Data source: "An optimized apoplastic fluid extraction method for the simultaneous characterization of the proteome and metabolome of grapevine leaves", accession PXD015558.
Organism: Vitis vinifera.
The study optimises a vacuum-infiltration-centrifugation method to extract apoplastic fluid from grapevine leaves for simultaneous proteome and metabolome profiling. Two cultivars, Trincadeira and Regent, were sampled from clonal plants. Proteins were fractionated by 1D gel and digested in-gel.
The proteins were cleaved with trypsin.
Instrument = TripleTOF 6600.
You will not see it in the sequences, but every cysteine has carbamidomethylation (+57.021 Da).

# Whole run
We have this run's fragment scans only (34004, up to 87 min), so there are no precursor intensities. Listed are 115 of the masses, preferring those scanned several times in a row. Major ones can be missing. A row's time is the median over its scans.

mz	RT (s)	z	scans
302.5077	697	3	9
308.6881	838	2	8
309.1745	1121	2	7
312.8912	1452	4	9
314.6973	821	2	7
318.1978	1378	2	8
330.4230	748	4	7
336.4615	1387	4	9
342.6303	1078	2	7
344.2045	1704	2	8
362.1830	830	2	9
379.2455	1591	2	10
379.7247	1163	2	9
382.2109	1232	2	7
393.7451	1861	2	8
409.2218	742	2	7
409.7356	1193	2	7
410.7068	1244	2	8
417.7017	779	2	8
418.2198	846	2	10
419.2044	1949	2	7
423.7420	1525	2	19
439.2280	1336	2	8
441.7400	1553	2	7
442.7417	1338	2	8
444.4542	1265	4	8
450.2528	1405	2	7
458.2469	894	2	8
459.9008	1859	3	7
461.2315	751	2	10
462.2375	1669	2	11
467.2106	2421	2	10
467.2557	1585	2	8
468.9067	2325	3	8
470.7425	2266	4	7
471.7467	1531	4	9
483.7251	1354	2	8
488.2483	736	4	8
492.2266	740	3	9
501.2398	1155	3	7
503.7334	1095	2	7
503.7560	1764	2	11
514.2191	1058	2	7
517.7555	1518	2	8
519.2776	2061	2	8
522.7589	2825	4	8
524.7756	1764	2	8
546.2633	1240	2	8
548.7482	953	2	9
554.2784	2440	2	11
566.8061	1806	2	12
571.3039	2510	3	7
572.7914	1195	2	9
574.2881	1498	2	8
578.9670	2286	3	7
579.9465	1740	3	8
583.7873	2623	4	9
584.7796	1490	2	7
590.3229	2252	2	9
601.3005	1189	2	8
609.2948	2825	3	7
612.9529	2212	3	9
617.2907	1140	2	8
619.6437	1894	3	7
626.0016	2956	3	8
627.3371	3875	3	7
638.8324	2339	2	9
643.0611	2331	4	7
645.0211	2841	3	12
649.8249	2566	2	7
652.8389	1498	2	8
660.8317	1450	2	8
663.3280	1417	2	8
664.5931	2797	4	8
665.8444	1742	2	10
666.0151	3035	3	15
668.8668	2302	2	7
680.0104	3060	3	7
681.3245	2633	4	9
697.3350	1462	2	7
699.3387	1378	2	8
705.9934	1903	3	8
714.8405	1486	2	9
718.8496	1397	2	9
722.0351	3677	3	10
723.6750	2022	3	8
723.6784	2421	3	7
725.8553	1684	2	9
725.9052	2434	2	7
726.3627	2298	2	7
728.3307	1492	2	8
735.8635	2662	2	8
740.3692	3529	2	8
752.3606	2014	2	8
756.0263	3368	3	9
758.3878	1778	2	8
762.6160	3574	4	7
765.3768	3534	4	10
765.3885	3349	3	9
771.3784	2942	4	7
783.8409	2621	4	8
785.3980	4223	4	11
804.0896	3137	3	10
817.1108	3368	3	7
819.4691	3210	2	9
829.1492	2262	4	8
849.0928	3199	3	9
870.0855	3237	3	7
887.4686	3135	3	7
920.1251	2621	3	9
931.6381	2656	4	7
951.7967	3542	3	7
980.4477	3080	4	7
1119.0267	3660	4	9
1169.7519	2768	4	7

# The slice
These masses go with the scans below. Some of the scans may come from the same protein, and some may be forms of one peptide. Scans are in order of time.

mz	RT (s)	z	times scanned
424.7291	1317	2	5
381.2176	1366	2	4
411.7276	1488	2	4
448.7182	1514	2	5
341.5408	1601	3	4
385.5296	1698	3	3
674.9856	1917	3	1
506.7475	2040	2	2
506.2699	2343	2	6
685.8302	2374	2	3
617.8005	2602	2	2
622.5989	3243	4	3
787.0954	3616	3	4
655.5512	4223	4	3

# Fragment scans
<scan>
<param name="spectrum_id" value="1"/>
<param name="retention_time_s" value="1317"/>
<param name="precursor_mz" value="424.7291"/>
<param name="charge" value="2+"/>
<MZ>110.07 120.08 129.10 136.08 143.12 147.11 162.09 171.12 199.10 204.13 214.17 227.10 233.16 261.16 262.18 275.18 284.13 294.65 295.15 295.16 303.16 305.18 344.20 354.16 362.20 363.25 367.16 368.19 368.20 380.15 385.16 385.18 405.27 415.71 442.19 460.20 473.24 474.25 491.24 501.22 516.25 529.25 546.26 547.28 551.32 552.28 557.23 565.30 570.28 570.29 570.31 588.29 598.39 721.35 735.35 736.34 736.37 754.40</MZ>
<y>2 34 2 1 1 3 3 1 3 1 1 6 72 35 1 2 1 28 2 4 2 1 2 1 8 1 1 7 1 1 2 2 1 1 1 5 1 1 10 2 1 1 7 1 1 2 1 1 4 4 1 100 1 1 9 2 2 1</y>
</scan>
Peak annotations: 147.11 y1 +K; 204.13 y2 +G; 305.18 y3 +T; 362.20 y4 +G; 491.24 y5 +E; 588.29 y6 +P; 294.65 y6²⁺; 735.35 y7 +F; 368.19 y7²⁺; 261.16 b2 +IF; 129.10 y1-H2O; 344.20 y4-H2O; 473.24 y5-H2O; 570.29 y6-H2O; 233.16 a2; 415.71 parent-H2O²⁺; 199.10 int(PE-CO); 227.10 int(PE); 385.16 int(PEGT); 442.19 int(PEGTG); 120.08 imm F; 295.15 y6²⁺+i; 295.16 y6²⁺+i; 736.34 y7+i
Assignment: IFPEGTGK (near certain)
Protein: Beta-glucosidase 44 (BGLU44_2, A0A438EDM0)

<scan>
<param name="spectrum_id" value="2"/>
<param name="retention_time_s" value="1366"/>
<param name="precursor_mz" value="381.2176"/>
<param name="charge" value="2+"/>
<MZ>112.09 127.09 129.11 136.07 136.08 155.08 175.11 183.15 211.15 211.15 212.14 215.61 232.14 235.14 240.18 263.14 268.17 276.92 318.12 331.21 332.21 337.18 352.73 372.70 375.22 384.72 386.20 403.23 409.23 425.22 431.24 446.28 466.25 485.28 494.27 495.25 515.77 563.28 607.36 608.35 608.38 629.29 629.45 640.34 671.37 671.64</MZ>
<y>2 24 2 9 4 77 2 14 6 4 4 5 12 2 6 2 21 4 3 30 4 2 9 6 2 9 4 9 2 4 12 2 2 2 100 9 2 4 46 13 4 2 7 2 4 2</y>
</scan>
Peak annotations: 175.11 y1 +R; 232.14 y2 +G; 331.21 y3 +V; 494.27 y4 +Y; 607.36 y5 +L; 155.08 b2 +GP; 268.17 b3 +L; 431.24 b4 +Y; 127.09 a2; 240.18 a3; 403.23 a4; 372.70 parent-NH3²⁺; 183.15 int(PL-CO); 211.15 int(PL); 235.14 int(YV-CO); 263.14 int(YV); 112.09 imm R-NH3; 136.07 imm Y; 332.21 y3+i
Assignment: GPLYVGR (near certain)
Protein: Pectinesterase (PME68_2, A0A438ES43)

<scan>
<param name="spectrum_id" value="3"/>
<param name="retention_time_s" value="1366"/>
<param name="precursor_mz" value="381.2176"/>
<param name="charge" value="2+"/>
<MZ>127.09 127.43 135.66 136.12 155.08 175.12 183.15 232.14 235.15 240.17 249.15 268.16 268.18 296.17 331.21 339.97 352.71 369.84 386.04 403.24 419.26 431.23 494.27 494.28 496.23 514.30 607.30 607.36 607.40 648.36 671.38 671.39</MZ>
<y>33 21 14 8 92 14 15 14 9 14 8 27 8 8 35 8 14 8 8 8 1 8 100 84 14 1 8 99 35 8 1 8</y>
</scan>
Same precursor as scan 2 and at about the same time. The peaks in common include that scan's b2, b3, y2, y3, y4 and y5.
Peak annotations: 175.12 y1 +R; 232.14 y2 +G; 331.21 y3 +V; 494.28 y4 +Y; 607.36 y5 +L; 352.71 y6²⁺ +P; 155.08 b2 +GP; 268.16 b3 +L; 431.23 b4 +Y; 127.09 a2; 240.17 a3; 403.24 a4
Assignment: GPLYVGR (near certain)
Protein: Pectinesterase (PME68_2, A0A438ES43)

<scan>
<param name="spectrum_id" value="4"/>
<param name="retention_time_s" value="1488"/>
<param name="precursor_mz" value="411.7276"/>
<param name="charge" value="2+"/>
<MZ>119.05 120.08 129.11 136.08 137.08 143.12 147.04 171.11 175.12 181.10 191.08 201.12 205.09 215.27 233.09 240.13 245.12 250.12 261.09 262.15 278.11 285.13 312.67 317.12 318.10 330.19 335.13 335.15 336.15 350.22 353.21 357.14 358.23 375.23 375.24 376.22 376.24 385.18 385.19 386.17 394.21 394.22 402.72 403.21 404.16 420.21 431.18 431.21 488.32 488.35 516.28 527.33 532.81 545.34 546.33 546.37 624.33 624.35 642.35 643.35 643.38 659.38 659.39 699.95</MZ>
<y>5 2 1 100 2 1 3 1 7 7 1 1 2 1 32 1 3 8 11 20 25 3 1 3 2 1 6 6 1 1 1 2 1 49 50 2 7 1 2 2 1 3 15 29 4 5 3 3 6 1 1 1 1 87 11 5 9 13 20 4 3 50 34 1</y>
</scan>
Peak annotations: 175.12 y1 +R; 262.15 y2 +S; 375.24 y3 +L; 488.32 y4 +L; 545.34 y5 +G; 659.38 y6 +N; 330.19 y6²⁺; 278.11 b2 +YN; 335.13 b3 +G; 245.12 y2-NH3; 527.33 y5-H2O; 642.35 y6-NH3; 261.09 b2-NH3; 317.12 b3-H2O; 318.10 b3-NH3; 431.18 b4-NH3; 250.12 a2; 402.72 parent-H2O²⁺; 403.21 parent-NH3²⁺; 143.12 int(GL-CO); 171.11 int(GL); 201.12 int(LS); 136.08 imm Y; 376.24 y3+i; 643.35 y6-NH3+i
Assignment: YNGLLSR (near certain)
Protein: Beta-glucosidase 44 (BGLU44_2, A0A438EDM0)

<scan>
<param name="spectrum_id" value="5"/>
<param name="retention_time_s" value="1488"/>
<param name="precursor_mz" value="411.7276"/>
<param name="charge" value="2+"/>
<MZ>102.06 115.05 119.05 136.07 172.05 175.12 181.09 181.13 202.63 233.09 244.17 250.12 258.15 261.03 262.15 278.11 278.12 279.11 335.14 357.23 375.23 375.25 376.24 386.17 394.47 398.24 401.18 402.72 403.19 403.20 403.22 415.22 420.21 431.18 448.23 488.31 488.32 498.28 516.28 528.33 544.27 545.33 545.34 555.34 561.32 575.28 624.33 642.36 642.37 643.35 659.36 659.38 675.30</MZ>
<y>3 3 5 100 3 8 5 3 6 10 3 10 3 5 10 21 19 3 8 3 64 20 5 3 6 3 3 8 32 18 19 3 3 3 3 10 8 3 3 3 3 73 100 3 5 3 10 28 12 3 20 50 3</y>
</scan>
Same precursor as scan 4 and at about the same time. Recurring here: that scan's b2, y1, y2, y3, y4, y5 and y6.
Peak annotations: 175.12 y1 +R; 262.15 y2 +S; 375.23 y3 +L; 488.32 y4 +L; 545.34 y5 +G; 659.38 y6 +N; 278.11 b2 +YN; 335.14 b3 +G; 448.23 b4 +L; 561.32 b5 +L; 357.23 y3-H2O; 528.33 y5-NH3; 642.36 y6-NH3; 431.18 b4-NH3; 544.27 b5-NH3; 250.12 a2; 402.72 parent-H2O²⁺; 403.22 parent-NH3²⁺; 398.24 int(NGLL); 136.07 imm Y; 279.11 b2+i
Assignment: YNGLLSR (near certain)
Protein: Beta-glucosidase 44 (BGLU44_2, A0A438EDM0)

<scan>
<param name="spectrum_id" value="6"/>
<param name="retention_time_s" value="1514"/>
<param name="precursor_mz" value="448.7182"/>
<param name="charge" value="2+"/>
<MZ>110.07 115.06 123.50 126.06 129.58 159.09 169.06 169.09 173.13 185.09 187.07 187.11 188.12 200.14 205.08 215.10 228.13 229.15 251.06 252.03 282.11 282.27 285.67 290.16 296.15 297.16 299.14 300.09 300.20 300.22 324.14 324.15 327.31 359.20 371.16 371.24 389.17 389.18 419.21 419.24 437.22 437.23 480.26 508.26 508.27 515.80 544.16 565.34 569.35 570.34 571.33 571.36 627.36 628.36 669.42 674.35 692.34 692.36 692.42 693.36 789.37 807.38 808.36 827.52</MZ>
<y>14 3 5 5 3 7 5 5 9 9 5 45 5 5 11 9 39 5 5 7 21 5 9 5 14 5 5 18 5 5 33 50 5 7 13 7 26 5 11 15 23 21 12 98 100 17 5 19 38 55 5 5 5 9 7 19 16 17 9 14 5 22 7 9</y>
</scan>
Peak annotations: 205.08 y2 +DA; 389.17 y4 +PS; 324.15 b2 +HW; 437.23 b3 +I; 508.26 b4 +A; 692.34 b6 +PS; 807.38 b7 +D; 187.07 y2-H2O; 371.16 y4-H2O; 419.21 b3-H2O; 674.35 b6-H2O; 789.37 b7-H2O; 296.15 a2; 110.07 imm H; 159.09 imm W; 297.16 a2+i; 693.36 b6+i
Assignment: HWIAPSDA (near certain)
Protein: Pectinesterase (PME68_2, A0A438ES43)

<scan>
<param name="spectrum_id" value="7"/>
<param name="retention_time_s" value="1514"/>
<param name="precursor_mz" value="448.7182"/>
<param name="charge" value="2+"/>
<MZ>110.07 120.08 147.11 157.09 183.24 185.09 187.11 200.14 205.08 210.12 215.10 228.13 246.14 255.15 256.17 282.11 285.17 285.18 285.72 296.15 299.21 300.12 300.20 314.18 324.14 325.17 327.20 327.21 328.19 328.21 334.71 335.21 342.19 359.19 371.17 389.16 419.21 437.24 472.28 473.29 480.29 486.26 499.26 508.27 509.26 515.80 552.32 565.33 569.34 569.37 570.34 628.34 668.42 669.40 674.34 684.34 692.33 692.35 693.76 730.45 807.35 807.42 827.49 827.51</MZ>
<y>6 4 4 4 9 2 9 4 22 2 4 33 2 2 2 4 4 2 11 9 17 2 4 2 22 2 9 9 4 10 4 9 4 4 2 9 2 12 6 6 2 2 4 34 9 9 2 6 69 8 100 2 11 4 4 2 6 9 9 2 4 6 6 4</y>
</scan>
Same precursor as scan 6 and at about the same time. Shared peaks include scan 6's b2, b3, b4, b6, y2 and y4.
Peak annotations: 205.08 y2 +DA; 389.16 y4 +PS; 324.14 b2 +HW; 437.24 b3 +I; 508.27 b4 +A; 692.35 b6 +PS; 807.35 b7 +D; 371.17 y4-H2O; 419.21 b3-H2O; 674.34 b6-H2O; 296.15 a2; 282.11 int(PSD-H2O); 300.12 int(PSD); 110.07 imm H; 509.26 b4+i
Assignment: HWIAPSDA (near certain)
Protein: Pectinesterase (PME68_2, A0A438ES43)

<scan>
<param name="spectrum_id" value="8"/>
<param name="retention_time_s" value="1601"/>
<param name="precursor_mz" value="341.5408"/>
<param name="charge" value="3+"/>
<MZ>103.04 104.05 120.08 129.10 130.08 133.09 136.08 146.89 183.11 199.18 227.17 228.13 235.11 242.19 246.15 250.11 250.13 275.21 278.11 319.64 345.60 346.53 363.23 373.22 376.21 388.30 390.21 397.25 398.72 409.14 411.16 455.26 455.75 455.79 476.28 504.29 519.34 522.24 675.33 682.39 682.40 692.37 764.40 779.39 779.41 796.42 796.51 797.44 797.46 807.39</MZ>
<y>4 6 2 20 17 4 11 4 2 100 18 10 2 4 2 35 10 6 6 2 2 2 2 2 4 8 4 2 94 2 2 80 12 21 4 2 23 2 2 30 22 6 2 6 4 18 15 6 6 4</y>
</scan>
Peak annotations: 275.21 y2 +KK; 388.30 y3 +L; 519.34 y4 +M; 682.40 y5 +Y; 228.13 y5³⁺; 796.42 y6 +N; 398.72 y6²⁺; 455.26 y7²⁺ +I; 227.17 b2 +LI; 504.29 b4 +NY; 129.10 y1-H2O; 130.08 y1-NH3; 779.41 y6-NH3; 390.21 y6-NH3²⁺; 199.18 a2; 476.28 a4; 242.19 int(LK); 522.24 int(INYM); 136.08 imm Y; 797.44 y6+i
Assignment: LINYMLKK (very likely)
Protein: Beta-glucosidase 44 (BGLU44_2, A0A438EDM0)

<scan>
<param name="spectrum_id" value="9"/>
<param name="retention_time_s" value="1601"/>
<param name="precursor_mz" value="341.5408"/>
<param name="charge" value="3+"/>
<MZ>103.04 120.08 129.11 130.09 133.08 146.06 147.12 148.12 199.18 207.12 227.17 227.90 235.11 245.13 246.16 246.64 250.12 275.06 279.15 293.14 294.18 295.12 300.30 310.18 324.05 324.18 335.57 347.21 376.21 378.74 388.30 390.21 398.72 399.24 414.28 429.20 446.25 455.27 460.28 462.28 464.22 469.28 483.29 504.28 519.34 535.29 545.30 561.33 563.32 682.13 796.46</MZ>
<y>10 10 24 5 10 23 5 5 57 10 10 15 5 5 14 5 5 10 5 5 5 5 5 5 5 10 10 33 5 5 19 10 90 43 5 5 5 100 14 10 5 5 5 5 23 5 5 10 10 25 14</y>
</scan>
Same precursor as scan 8 and at about the same time. Recurring here: that scan's b2, b4, y3, y4, y6²⁺ and y7²⁺.
Peak annotations: 147.12 y1 +K; 388.30 y3 +LK; 519.34 y4 +M; 796.46 y6 +NY; 398.72 y6²⁺; 455.27 y7²⁺ +I; 227.17 b2 +LI; 504.28 b4 +NY; 130.09 y1-NH3; 390.21 y6-NH3²⁺; 324.18 b3-NH3; 199.18 a2
Assignment: LINYMLKK (toss-up)
Protein: Beta-glucosidase 44 (BGLU44_2, A0A438EDM0), if the peptide is right

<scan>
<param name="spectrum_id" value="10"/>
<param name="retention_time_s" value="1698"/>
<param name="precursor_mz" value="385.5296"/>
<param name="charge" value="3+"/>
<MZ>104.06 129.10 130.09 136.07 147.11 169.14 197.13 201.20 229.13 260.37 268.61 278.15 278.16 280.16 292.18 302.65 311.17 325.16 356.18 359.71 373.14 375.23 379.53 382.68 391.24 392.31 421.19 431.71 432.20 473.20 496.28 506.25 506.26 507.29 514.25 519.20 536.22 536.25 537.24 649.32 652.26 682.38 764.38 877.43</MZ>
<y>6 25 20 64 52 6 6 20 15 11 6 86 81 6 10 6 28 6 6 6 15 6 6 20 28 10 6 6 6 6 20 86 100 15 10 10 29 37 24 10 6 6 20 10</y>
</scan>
Peak annotations: 147.11 y1 +K; 278.16 y2 +M; 391.24 y3 +I; 506.26 y4 +D; 432.20 y7²⁺ +EDL; 292.18 b2 +YK; 536.22 b4 +ED; 268.61 b4²⁺; 649.32 b5 +L; 325.16 b5²⁺; 382.68 b6²⁺ +D; 877.43 b7 +I; 129.10 y1-H2O; 130.09 y1-NH3; 519.20 b4-NH3; 379.53 parent-H2O³⁺; 136.07 imm Y
Assignment: YKEDLDIMK (likely); or YKEDIDLMK (long shot)
The I/L forms fit the peaks equally well.
Protein: Beta-glucosidase 44 (BGLU44_2, A0A438EDM0)

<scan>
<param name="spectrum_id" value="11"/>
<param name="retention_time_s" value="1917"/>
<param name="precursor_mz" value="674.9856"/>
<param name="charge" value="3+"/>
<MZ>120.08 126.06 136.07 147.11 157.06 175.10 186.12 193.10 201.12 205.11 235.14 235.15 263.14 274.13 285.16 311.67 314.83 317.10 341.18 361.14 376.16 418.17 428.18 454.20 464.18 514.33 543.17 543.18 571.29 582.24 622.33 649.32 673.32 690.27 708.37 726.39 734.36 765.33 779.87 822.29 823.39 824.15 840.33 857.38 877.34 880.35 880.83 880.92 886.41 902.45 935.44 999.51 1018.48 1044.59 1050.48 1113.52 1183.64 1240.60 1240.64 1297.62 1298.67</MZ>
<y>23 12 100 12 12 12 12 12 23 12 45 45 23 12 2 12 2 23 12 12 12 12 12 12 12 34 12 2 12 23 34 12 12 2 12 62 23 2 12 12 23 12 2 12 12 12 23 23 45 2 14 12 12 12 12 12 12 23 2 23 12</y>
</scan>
Peak annotations: 514.33 y5; 726.39 y7 +PD; 886.41 y8 +C; 999.51 y9 +L; 1240.60 y12 +GPS; 1297.62 y13 +G; 649.32 y13²⁺; 779.87 y15²⁺ +NF; 823.39 y16²⁺ +S; 880.92 y17²⁺ +D; 263.14 b2 +YV; 840.33 b8; 708.37 y7-H2O; 765.33 b7-H2O; 235.14 a2; 376.16 int(NFGG); 464.18 int(DSNF)
Assignment: YVDSNFGGPSLCPDGPGKR (near certain)
Protein: glutathione transferase (GSTL3_0, A0A438IQ23)

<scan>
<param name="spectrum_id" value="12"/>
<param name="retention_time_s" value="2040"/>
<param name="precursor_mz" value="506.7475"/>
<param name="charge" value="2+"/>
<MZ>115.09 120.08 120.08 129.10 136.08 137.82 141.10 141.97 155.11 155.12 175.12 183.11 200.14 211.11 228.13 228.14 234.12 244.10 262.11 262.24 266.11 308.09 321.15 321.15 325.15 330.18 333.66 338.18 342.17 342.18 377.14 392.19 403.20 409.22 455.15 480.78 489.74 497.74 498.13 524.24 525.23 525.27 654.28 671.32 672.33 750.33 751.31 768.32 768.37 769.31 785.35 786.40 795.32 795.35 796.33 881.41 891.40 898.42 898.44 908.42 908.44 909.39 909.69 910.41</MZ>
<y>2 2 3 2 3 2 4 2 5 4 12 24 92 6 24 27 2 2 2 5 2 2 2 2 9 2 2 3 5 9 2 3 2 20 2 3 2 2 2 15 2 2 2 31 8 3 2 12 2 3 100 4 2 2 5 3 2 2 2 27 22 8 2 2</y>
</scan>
Peak annotations: 175.12 y1 +R; 338.18 y2 +Y; 409.22 y3 +A; 524.24 y4 +D; 671.32 y5 +F; 785.35 y6 +N; 898.44 y7 +L; 228.14 b2 +NL; 342.18 b3 +N; 321.15 y2-NH3; 392.19 y3-NH3; 654.28 y5-NH3; 768.32 y6-NH3; 881.41 y7-NH3; 211.11 b2-NH3; 325.15 b3-NH3; 200.14 a2; 497.74 parent-H2O²⁺; 377.14 int(NFD); 120.08 imm F; 136.08 imm Y; 672.33 y5+i
Assignment: NLNFDAYR (near certain)
Protein: Beta-glucosidase 44 (BGLU44_2, A0A438EDM0)

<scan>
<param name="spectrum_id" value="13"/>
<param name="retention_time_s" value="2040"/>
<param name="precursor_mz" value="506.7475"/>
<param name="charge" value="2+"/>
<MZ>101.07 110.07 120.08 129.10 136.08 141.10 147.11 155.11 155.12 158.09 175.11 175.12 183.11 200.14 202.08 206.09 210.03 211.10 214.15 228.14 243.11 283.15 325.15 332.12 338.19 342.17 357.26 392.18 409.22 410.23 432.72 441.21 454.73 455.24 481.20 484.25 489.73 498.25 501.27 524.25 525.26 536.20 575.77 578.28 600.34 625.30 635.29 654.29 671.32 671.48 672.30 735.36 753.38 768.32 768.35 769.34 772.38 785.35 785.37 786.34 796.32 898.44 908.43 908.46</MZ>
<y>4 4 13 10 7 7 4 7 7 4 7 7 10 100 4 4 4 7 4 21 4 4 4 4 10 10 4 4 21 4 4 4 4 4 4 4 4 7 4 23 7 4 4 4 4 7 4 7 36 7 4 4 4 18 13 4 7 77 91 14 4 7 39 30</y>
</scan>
The same precursor as scan 12 and at about the same time. Recurring here: that scan's b2, y1, y2, y3, y4, y5, y6 and y7.
Peak annotations: 175.12 y1 +R; 338.19 y2 +Y; 409.22 y3 +A; 524.25 y4 +D; 671.32 y5 +F; 785.35 y6 +N; 898.44 y7 +L; 228.14 b2 +NL; 342.17 b3 +N; 158.09 y1-NH3; 392.18 y3-NH3; 654.29 y5-NH3; 768.35 y6-NH3; 441.21 y7-NH3²⁺; 211.10 b2-NH3; 325.15 b3-NH3; 200.14 a2; 498.25 parent-NH3²⁺; 120.08 imm F; 136.08 imm Y
Assignment: NLNFDAYR (near certain)
Protein: Beta-glucosidase 44 (BGLU44_2, A0A438EDM0)

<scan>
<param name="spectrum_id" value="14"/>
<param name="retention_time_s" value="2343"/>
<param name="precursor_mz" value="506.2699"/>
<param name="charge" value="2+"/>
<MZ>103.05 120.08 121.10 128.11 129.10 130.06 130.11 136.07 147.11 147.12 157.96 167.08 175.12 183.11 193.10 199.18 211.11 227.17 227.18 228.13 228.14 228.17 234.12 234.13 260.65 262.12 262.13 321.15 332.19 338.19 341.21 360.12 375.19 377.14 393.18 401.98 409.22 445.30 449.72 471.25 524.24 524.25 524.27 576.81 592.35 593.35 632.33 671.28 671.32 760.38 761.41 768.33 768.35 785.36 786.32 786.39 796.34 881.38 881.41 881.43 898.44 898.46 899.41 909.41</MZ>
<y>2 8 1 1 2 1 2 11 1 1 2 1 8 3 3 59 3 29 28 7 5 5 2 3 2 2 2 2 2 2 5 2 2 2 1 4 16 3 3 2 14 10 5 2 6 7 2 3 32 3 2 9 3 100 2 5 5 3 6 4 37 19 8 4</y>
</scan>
Peak annotations: 175.12 y1 +R; 338.19 y2 +Y; 409.22 y3 +A; 524.25 y4 +D; 671.32 y5 +F; 785.36 y6 +N; 393.18 y6²⁺; 898.44 y7 +L; 449.72 y7²⁺; 227.17 b2 +IL; 341.21 b3 +N; 321.15 y2-NH3; 768.33 y6-NH3; 881.41 y7-NH3; 471.25 b4-NH3; 199.18 a2; 228.14 int(LN); 234.12 int(NF-CO); 262.12 int(NF); 136.07 imm Y
Assignment: ILNFDAYR (near certain)
Protein: a variant or close relative of Beta-glucosidase 44 (BGLU44_2, A0A438EDM0)

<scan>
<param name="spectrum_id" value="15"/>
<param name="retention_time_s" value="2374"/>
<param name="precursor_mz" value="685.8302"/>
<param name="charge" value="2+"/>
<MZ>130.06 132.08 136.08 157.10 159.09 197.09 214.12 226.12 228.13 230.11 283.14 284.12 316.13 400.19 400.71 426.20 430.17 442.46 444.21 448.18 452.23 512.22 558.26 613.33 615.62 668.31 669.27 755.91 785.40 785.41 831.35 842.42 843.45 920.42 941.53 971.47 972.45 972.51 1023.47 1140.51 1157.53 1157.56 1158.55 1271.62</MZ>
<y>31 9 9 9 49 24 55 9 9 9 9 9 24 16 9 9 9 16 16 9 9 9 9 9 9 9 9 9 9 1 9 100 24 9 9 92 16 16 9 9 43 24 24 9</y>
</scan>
Peak annotations: 452.23 y3 +YNR; 785.40 y6 +VAY; 842.42 y7 +G; 971.47 y8 +E; 1157.53 y9 +W; 1271.62 y10 +N; 214.12 b2 +VN; 400.19 b3 +W; 157.10 y1-H2O; 1140.51 y9-NH3; 197.09 b2-NH3; 512.22 b4-NH3; 668.31 b6-NH3; 228.13 int(GVA); 316.13 int(WE); 430.17 int(NWE); 136.08 imm Y; 159.09 imm W; 1158.55 y9+i
Assignment: VNWEGVAYYNR (near certain)
Protein: Beta-glucosidase 44 (BGLU44_2, A0A438EDM0)

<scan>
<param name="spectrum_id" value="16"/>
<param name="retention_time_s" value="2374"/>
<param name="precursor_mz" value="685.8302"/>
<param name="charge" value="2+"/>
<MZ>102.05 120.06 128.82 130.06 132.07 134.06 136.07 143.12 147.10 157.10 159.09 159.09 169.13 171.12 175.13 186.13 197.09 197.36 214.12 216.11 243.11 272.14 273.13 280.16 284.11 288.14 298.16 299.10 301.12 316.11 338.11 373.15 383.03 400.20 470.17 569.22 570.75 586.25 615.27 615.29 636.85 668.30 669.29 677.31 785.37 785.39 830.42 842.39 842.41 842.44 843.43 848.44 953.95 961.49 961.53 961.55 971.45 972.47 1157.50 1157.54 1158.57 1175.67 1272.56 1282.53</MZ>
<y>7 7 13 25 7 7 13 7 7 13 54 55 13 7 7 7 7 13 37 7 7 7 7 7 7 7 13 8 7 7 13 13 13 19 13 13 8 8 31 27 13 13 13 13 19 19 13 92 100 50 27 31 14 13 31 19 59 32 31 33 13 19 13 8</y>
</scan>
Same precursor as scan 15 and at about the same time. The peaks in common include that scan's b2, y6, y7, y8 and y9.
Peak annotations: 175.13 y1 +R; 615.29 y4 +YYN; 785.39 y6 +VA; 842.41 y7 +G; 971.45 y8 +E; 1157.54 y9 +W; 214.12 b2 +VN; 400.20 b3 +W; 586.25 b5 +EG; 272.14 y2-NH3; 669.29 y5-NH3; 570.75 y9-NH3²⁺; 197.09 b2-NH3; 569.22 b5-NH3; 668.30 b6-NH3; 186.13 a2; 677.31 parent-NH3²⁺; 373.15 int(WEG); 102.05 imm E; 159.09 imm W; 843.43 y7+i; 972.47 y8+i
Assignment: VNWEGVAYYNR (near certain)
Protein: Beta-glucosidase 44 (BGLU44_2, A0A438EDM0)

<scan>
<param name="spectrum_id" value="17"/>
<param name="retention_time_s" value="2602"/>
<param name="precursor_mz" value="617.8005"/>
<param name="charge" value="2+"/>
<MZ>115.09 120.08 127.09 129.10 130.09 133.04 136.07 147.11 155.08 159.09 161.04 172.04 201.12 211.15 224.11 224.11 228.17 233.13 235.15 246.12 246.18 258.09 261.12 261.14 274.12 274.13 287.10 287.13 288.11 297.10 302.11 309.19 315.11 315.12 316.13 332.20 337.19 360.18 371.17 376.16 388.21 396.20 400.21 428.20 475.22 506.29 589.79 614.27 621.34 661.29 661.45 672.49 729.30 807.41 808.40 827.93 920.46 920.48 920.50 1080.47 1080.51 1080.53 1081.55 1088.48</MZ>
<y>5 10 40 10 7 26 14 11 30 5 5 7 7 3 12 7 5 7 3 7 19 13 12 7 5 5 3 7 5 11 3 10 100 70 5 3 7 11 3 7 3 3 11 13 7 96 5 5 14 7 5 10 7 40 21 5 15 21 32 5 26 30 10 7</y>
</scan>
Peak annotations: 147.11 y1 +K; 246.18 y2 +V; 506.29 y4 +PY; 807.41 y6 +WD; 920.48 y7 +I; 1080.51 y8 +C; 155.08 b2 +GP; 315.11 b3 +C; 428.20 b4 +I; 614.27 b5 +W; 729.30 b6 +D; 1088.48 b9 +PYV; 129.10 y1-H2O; 130.09 y1-NH3; 228.17 y2-H2O; 297.10 b3-H2O; 127.09 a2; 233.13 int(PY-CO); 246.12 int(CI-CO); 258.09 int(PC); 261.12 int(PY); 274.12 int(CI); 302.11 int(WD); 360.18 int(PYV); 371.17 int(PCI); 133.04 imm C(cam); 136.07 imm Y; 159.09 imm W
Assignment: GPCIWDPYVK (near certain)
Protein: Beta-glucosidase 44 (BGLU44_2, A0A438EDM0)

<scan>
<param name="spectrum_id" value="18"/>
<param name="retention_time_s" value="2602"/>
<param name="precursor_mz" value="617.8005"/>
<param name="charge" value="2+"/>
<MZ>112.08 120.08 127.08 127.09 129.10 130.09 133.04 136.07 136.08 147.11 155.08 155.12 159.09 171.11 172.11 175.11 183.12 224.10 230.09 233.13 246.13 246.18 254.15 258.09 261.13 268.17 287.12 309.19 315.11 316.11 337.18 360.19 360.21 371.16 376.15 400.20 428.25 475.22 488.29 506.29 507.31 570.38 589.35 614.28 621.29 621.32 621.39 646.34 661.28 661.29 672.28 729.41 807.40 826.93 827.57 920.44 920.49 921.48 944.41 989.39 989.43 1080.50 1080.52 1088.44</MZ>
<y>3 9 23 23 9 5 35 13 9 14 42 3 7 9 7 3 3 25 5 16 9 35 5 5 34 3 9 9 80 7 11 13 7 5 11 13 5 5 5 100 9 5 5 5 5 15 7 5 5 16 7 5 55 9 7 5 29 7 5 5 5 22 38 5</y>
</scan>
Same precursor as scan 17 and at about the same time. The peaks in common include that scan's b3, b5, y1, y2, y4, y6, y7 and y8.
Peak annotations: 147.11 y1 +K; 246.18 y2 +V; 506.29 y4 +PY; 621.32 y5 +D; 807.40 y6 +W; 920.49 y7 +I; 1080.52 y8 +C; 155.08 b2 +GP; 315.11 b3 +C; 614.28 b5 +IW; 989.43 b8 +DPY; 1088.44 b9 +V; 129.10 y1-H2O; 130.09 y1-NH3; 127.09 a2; 287.12 a3; 230.09 int(PC-CO); 233.13 int(PY-CO); 258.09 int(PC); 261.13 int(PY); 360.19 int(PYV); 376.15 int(DPY); 475.22 int(DPYV); 672.28 int(PCIWD); 133.04 imm C(cam); 136.07 imm Y; 159.09 imm W; 316.11 b3+i; 921.48 y7+i
Assignment: GPCIWDPYVK (near certain)
Protein: Beta-glucosidase 44 (BGLU44_2, A0A438EDM0)

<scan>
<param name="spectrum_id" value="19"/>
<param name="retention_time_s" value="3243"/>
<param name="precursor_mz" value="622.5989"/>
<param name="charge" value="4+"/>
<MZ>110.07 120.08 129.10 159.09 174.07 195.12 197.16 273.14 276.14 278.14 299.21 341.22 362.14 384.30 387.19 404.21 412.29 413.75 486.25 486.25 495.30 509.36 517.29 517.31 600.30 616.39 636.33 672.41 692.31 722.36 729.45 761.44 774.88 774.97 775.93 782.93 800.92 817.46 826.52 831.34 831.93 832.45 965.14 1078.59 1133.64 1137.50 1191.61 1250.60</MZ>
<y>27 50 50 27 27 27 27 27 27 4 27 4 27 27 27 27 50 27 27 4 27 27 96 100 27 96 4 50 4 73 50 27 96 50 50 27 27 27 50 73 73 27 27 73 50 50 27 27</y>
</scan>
Peak annotations: 404.21 y3 +QEK; 517.29 y4 +L; 616.39 y5 +V; 729.45 y6 +L; 826.52 y7 +P; 413.75 y7²⁺; 299.21 b3 +KGI; 412.29 b4 +I; 509.36 b5 +P; 672.41 b6 +Y; 1133.64 b10; 774.88 b13²⁺ +HYD; 129.10 y1-H2O; 387.19 y3-NH3; 384.30 a4; 341.22 int(VLQ); 110.07 imm H
Assignment: KGIIPYANLYHYDLPLVLQEK (near certain)
Protein: Beta-glucosidase 44 (BGLU44_2, A0A438EDM0)

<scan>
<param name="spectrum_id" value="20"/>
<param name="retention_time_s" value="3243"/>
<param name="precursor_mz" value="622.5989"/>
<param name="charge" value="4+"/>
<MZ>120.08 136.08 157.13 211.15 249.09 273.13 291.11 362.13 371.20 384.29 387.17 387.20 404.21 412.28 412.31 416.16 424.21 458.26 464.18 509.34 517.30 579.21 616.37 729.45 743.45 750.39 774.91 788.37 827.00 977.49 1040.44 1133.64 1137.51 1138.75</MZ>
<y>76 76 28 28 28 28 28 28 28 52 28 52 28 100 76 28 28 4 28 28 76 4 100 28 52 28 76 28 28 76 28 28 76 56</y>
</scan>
Same precursor as scan 19 and at about the same time. Shared peaks include scan 19's b4, b10, y3, y4, y5 and y6.
Peak annotations: 404.21 y3 +QEK; 517.30 y4 +L; 616.37 y5 +V; 729.45 y6 +L; 412.28 b4; 509.34 b5 +P; 743.45 b7 +YA; 1133.64 b10 +NLY; 774.91 b13²⁺ +HYD; 387.20 y3-NH3; 750.39 y12-H2O²⁺; 211.15 int(IP); 371.20 int(LQE); 416.16 int(HYD); 136.08 imm Y
Assignment: KGIIPYANLYHYDLPLVLQEK (very likely)
Protein: Beta-glucosidase 44 (BGLU44_2, A0A438EDM0)

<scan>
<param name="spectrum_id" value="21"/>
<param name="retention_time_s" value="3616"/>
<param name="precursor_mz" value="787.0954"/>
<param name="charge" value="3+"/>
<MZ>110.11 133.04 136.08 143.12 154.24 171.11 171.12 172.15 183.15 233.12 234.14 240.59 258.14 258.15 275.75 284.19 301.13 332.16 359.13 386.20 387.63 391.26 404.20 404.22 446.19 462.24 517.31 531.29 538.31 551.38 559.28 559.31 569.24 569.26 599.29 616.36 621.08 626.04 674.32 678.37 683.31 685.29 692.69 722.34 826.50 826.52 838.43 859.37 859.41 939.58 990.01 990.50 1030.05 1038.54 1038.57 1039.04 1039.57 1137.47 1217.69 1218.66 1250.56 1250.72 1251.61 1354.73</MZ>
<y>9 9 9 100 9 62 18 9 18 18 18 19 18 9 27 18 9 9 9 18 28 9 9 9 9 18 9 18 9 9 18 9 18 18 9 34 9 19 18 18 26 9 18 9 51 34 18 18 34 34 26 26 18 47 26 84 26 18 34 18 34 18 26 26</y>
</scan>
Compared with scan 20, this peptide measures about 128.10 Da lighter. The peaks in common include that scan's y3 and y4. Moved by the same mass: that scan's b4 to 284.19 (b3 here).
Peak annotations: 404.22 y3 +QEK; 517.31 y4 +L; 616.36 y5 +V; 826.50 y7 +PL; 939.58 y8 +L; 1217.69 y10 +YD; 1354.73 y11 +H; 990.01 y16²⁺; 1038.54 y17²⁺ +P; 692.69 y17³⁺; 171.11 b2 +GI; 284.19 b3 +I; 258.15 y2-H2O; 386.20 y3-H2O; 1030.05 y17-NH3²⁺; 143.12 a2; 332.16 int(PYA); 559.28 int(PYANL); 722.34 int(PYANLY); 136.08 imm Y; 990.50 y16²⁺+i; 1039.04 y17²⁺+i
Assignment: GIIPYANLYHYDLPLVLQEK (near certain)
Protein: Beta-glucosidase 44 (BGLU44_2, A0A438EDM0)

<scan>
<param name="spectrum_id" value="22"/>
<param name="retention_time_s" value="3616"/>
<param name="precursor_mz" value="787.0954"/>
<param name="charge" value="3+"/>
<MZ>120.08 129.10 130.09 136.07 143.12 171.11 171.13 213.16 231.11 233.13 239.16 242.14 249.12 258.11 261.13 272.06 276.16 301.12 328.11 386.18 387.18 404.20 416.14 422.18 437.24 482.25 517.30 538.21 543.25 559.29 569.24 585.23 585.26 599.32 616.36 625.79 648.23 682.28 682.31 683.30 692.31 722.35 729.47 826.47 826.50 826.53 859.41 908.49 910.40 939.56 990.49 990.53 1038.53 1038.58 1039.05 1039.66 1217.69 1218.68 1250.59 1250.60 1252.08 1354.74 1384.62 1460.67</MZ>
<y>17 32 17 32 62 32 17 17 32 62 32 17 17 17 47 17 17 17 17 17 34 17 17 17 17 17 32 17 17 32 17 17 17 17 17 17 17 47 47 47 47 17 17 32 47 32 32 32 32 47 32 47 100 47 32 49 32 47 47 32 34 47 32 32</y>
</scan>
The same precursor as scan 21 and at about the same time. Recurring here: scan 21's b2, y4, y5, y7, y8, y10, y11 and y17²⁺.
Peak annotations: 276.16 y2 +EK; 404.20 y3 +Q; 517.30 y4 +L; 616.36 y5 +V; 729.47 y6 +L; 826.50 y7 +P; 939.56 y8 +L; 1217.69 y10 +YD; 1354.74 y11 +H; 908.49 y15²⁺; 1038.53 y17²⁺ +PY; 171.11 b2 +GI; 129.10 y1-H2O; 130.09 y1-NH3; 387.18 y3-NH3; 599.32 y5-NH3; 143.12 a2; 559.29 int(PYANL); 722.35 int(PYANLY); 136.07 imm Y; 1039.05 y17²⁺+i; 1218.68 y10+i
Assignment: GIIPYANLYHYDLPLVLQEK (near certain)
Protein: Beta-glucosidase 44 (BGLU44_2, A0A438EDM0)

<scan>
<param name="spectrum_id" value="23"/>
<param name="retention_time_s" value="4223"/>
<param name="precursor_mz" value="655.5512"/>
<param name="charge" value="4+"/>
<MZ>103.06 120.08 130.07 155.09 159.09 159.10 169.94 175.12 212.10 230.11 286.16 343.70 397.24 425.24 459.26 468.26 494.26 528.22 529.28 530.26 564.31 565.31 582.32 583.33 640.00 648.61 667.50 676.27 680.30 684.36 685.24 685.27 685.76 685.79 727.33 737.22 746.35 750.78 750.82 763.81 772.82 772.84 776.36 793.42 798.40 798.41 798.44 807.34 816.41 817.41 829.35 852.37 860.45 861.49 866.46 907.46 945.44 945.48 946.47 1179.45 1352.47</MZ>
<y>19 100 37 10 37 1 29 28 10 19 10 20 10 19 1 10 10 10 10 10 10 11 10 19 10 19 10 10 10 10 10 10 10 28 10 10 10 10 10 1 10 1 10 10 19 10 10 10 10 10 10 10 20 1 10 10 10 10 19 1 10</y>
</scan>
Peak annotations: -
Assignment: unassigned

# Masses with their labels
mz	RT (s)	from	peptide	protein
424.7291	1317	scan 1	IFPEGTGK	Beta-glucosidase 44 (A0A438EDM0)
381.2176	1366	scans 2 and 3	GPLYVGR	Pectinesterase (A0A438ES43)
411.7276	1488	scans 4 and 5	YNGLLSR	Beta-glucosidase 44 (A0A438EDM0)
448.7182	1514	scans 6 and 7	HWIAPSDA	Pectinesterase (A0A438ES43)
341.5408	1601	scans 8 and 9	LINYMLKK	Beta-glucosidase 44 (A0A438EDM0)
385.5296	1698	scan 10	YKEDLDIMK (I or L uncertain)	Beta-glucosidase 44 (A0A438EDM0)
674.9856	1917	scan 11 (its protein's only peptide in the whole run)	YVDSNFGGPSLCPDGPGKR	glutathione transferase (A0A438IQ23) (rests on one peptide)
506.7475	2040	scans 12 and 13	NLNFDAYR	Beta-glucosidase 44 (A0A438EDM0)
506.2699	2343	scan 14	ILNFDAYR	a variant or close relative of Beta-glucosidase 44 (A0A438EDM0)
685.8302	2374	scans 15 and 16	VNWEGVAYYNR	Beta-glucosidase 44 (A0A438EDM0)
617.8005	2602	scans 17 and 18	GPCIWDPYVK	Beta-glucosidase 44 (A0A438EDM0)
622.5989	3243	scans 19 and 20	KGIIPYANLYHYDLPLVLQEK	Beta-glucosidase 44 (A0A438EDM0)
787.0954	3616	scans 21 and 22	GIIPYANLYHYDLPLVLQEK	Beta-glucosidase 44 (A0A438EDM0)
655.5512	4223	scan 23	unlabelled	-

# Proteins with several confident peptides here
- Scans 1, 4, 5, 8, 10, 12, 13, 14, 15, 16, 17, 18, 19, 20, 21 and 22: 10 peptides of Beta-glucosidase 44 (BGLU44_2, A0A438EDM0) or of its close relatives. Scan 9 may belong here too.
- Scans 2, 3, 6 and 7: 2 peptides of Pectinesterase (PME68_2, A0A438ES43). These scans cover residues 330-336 and 415-422 of its 422 residues.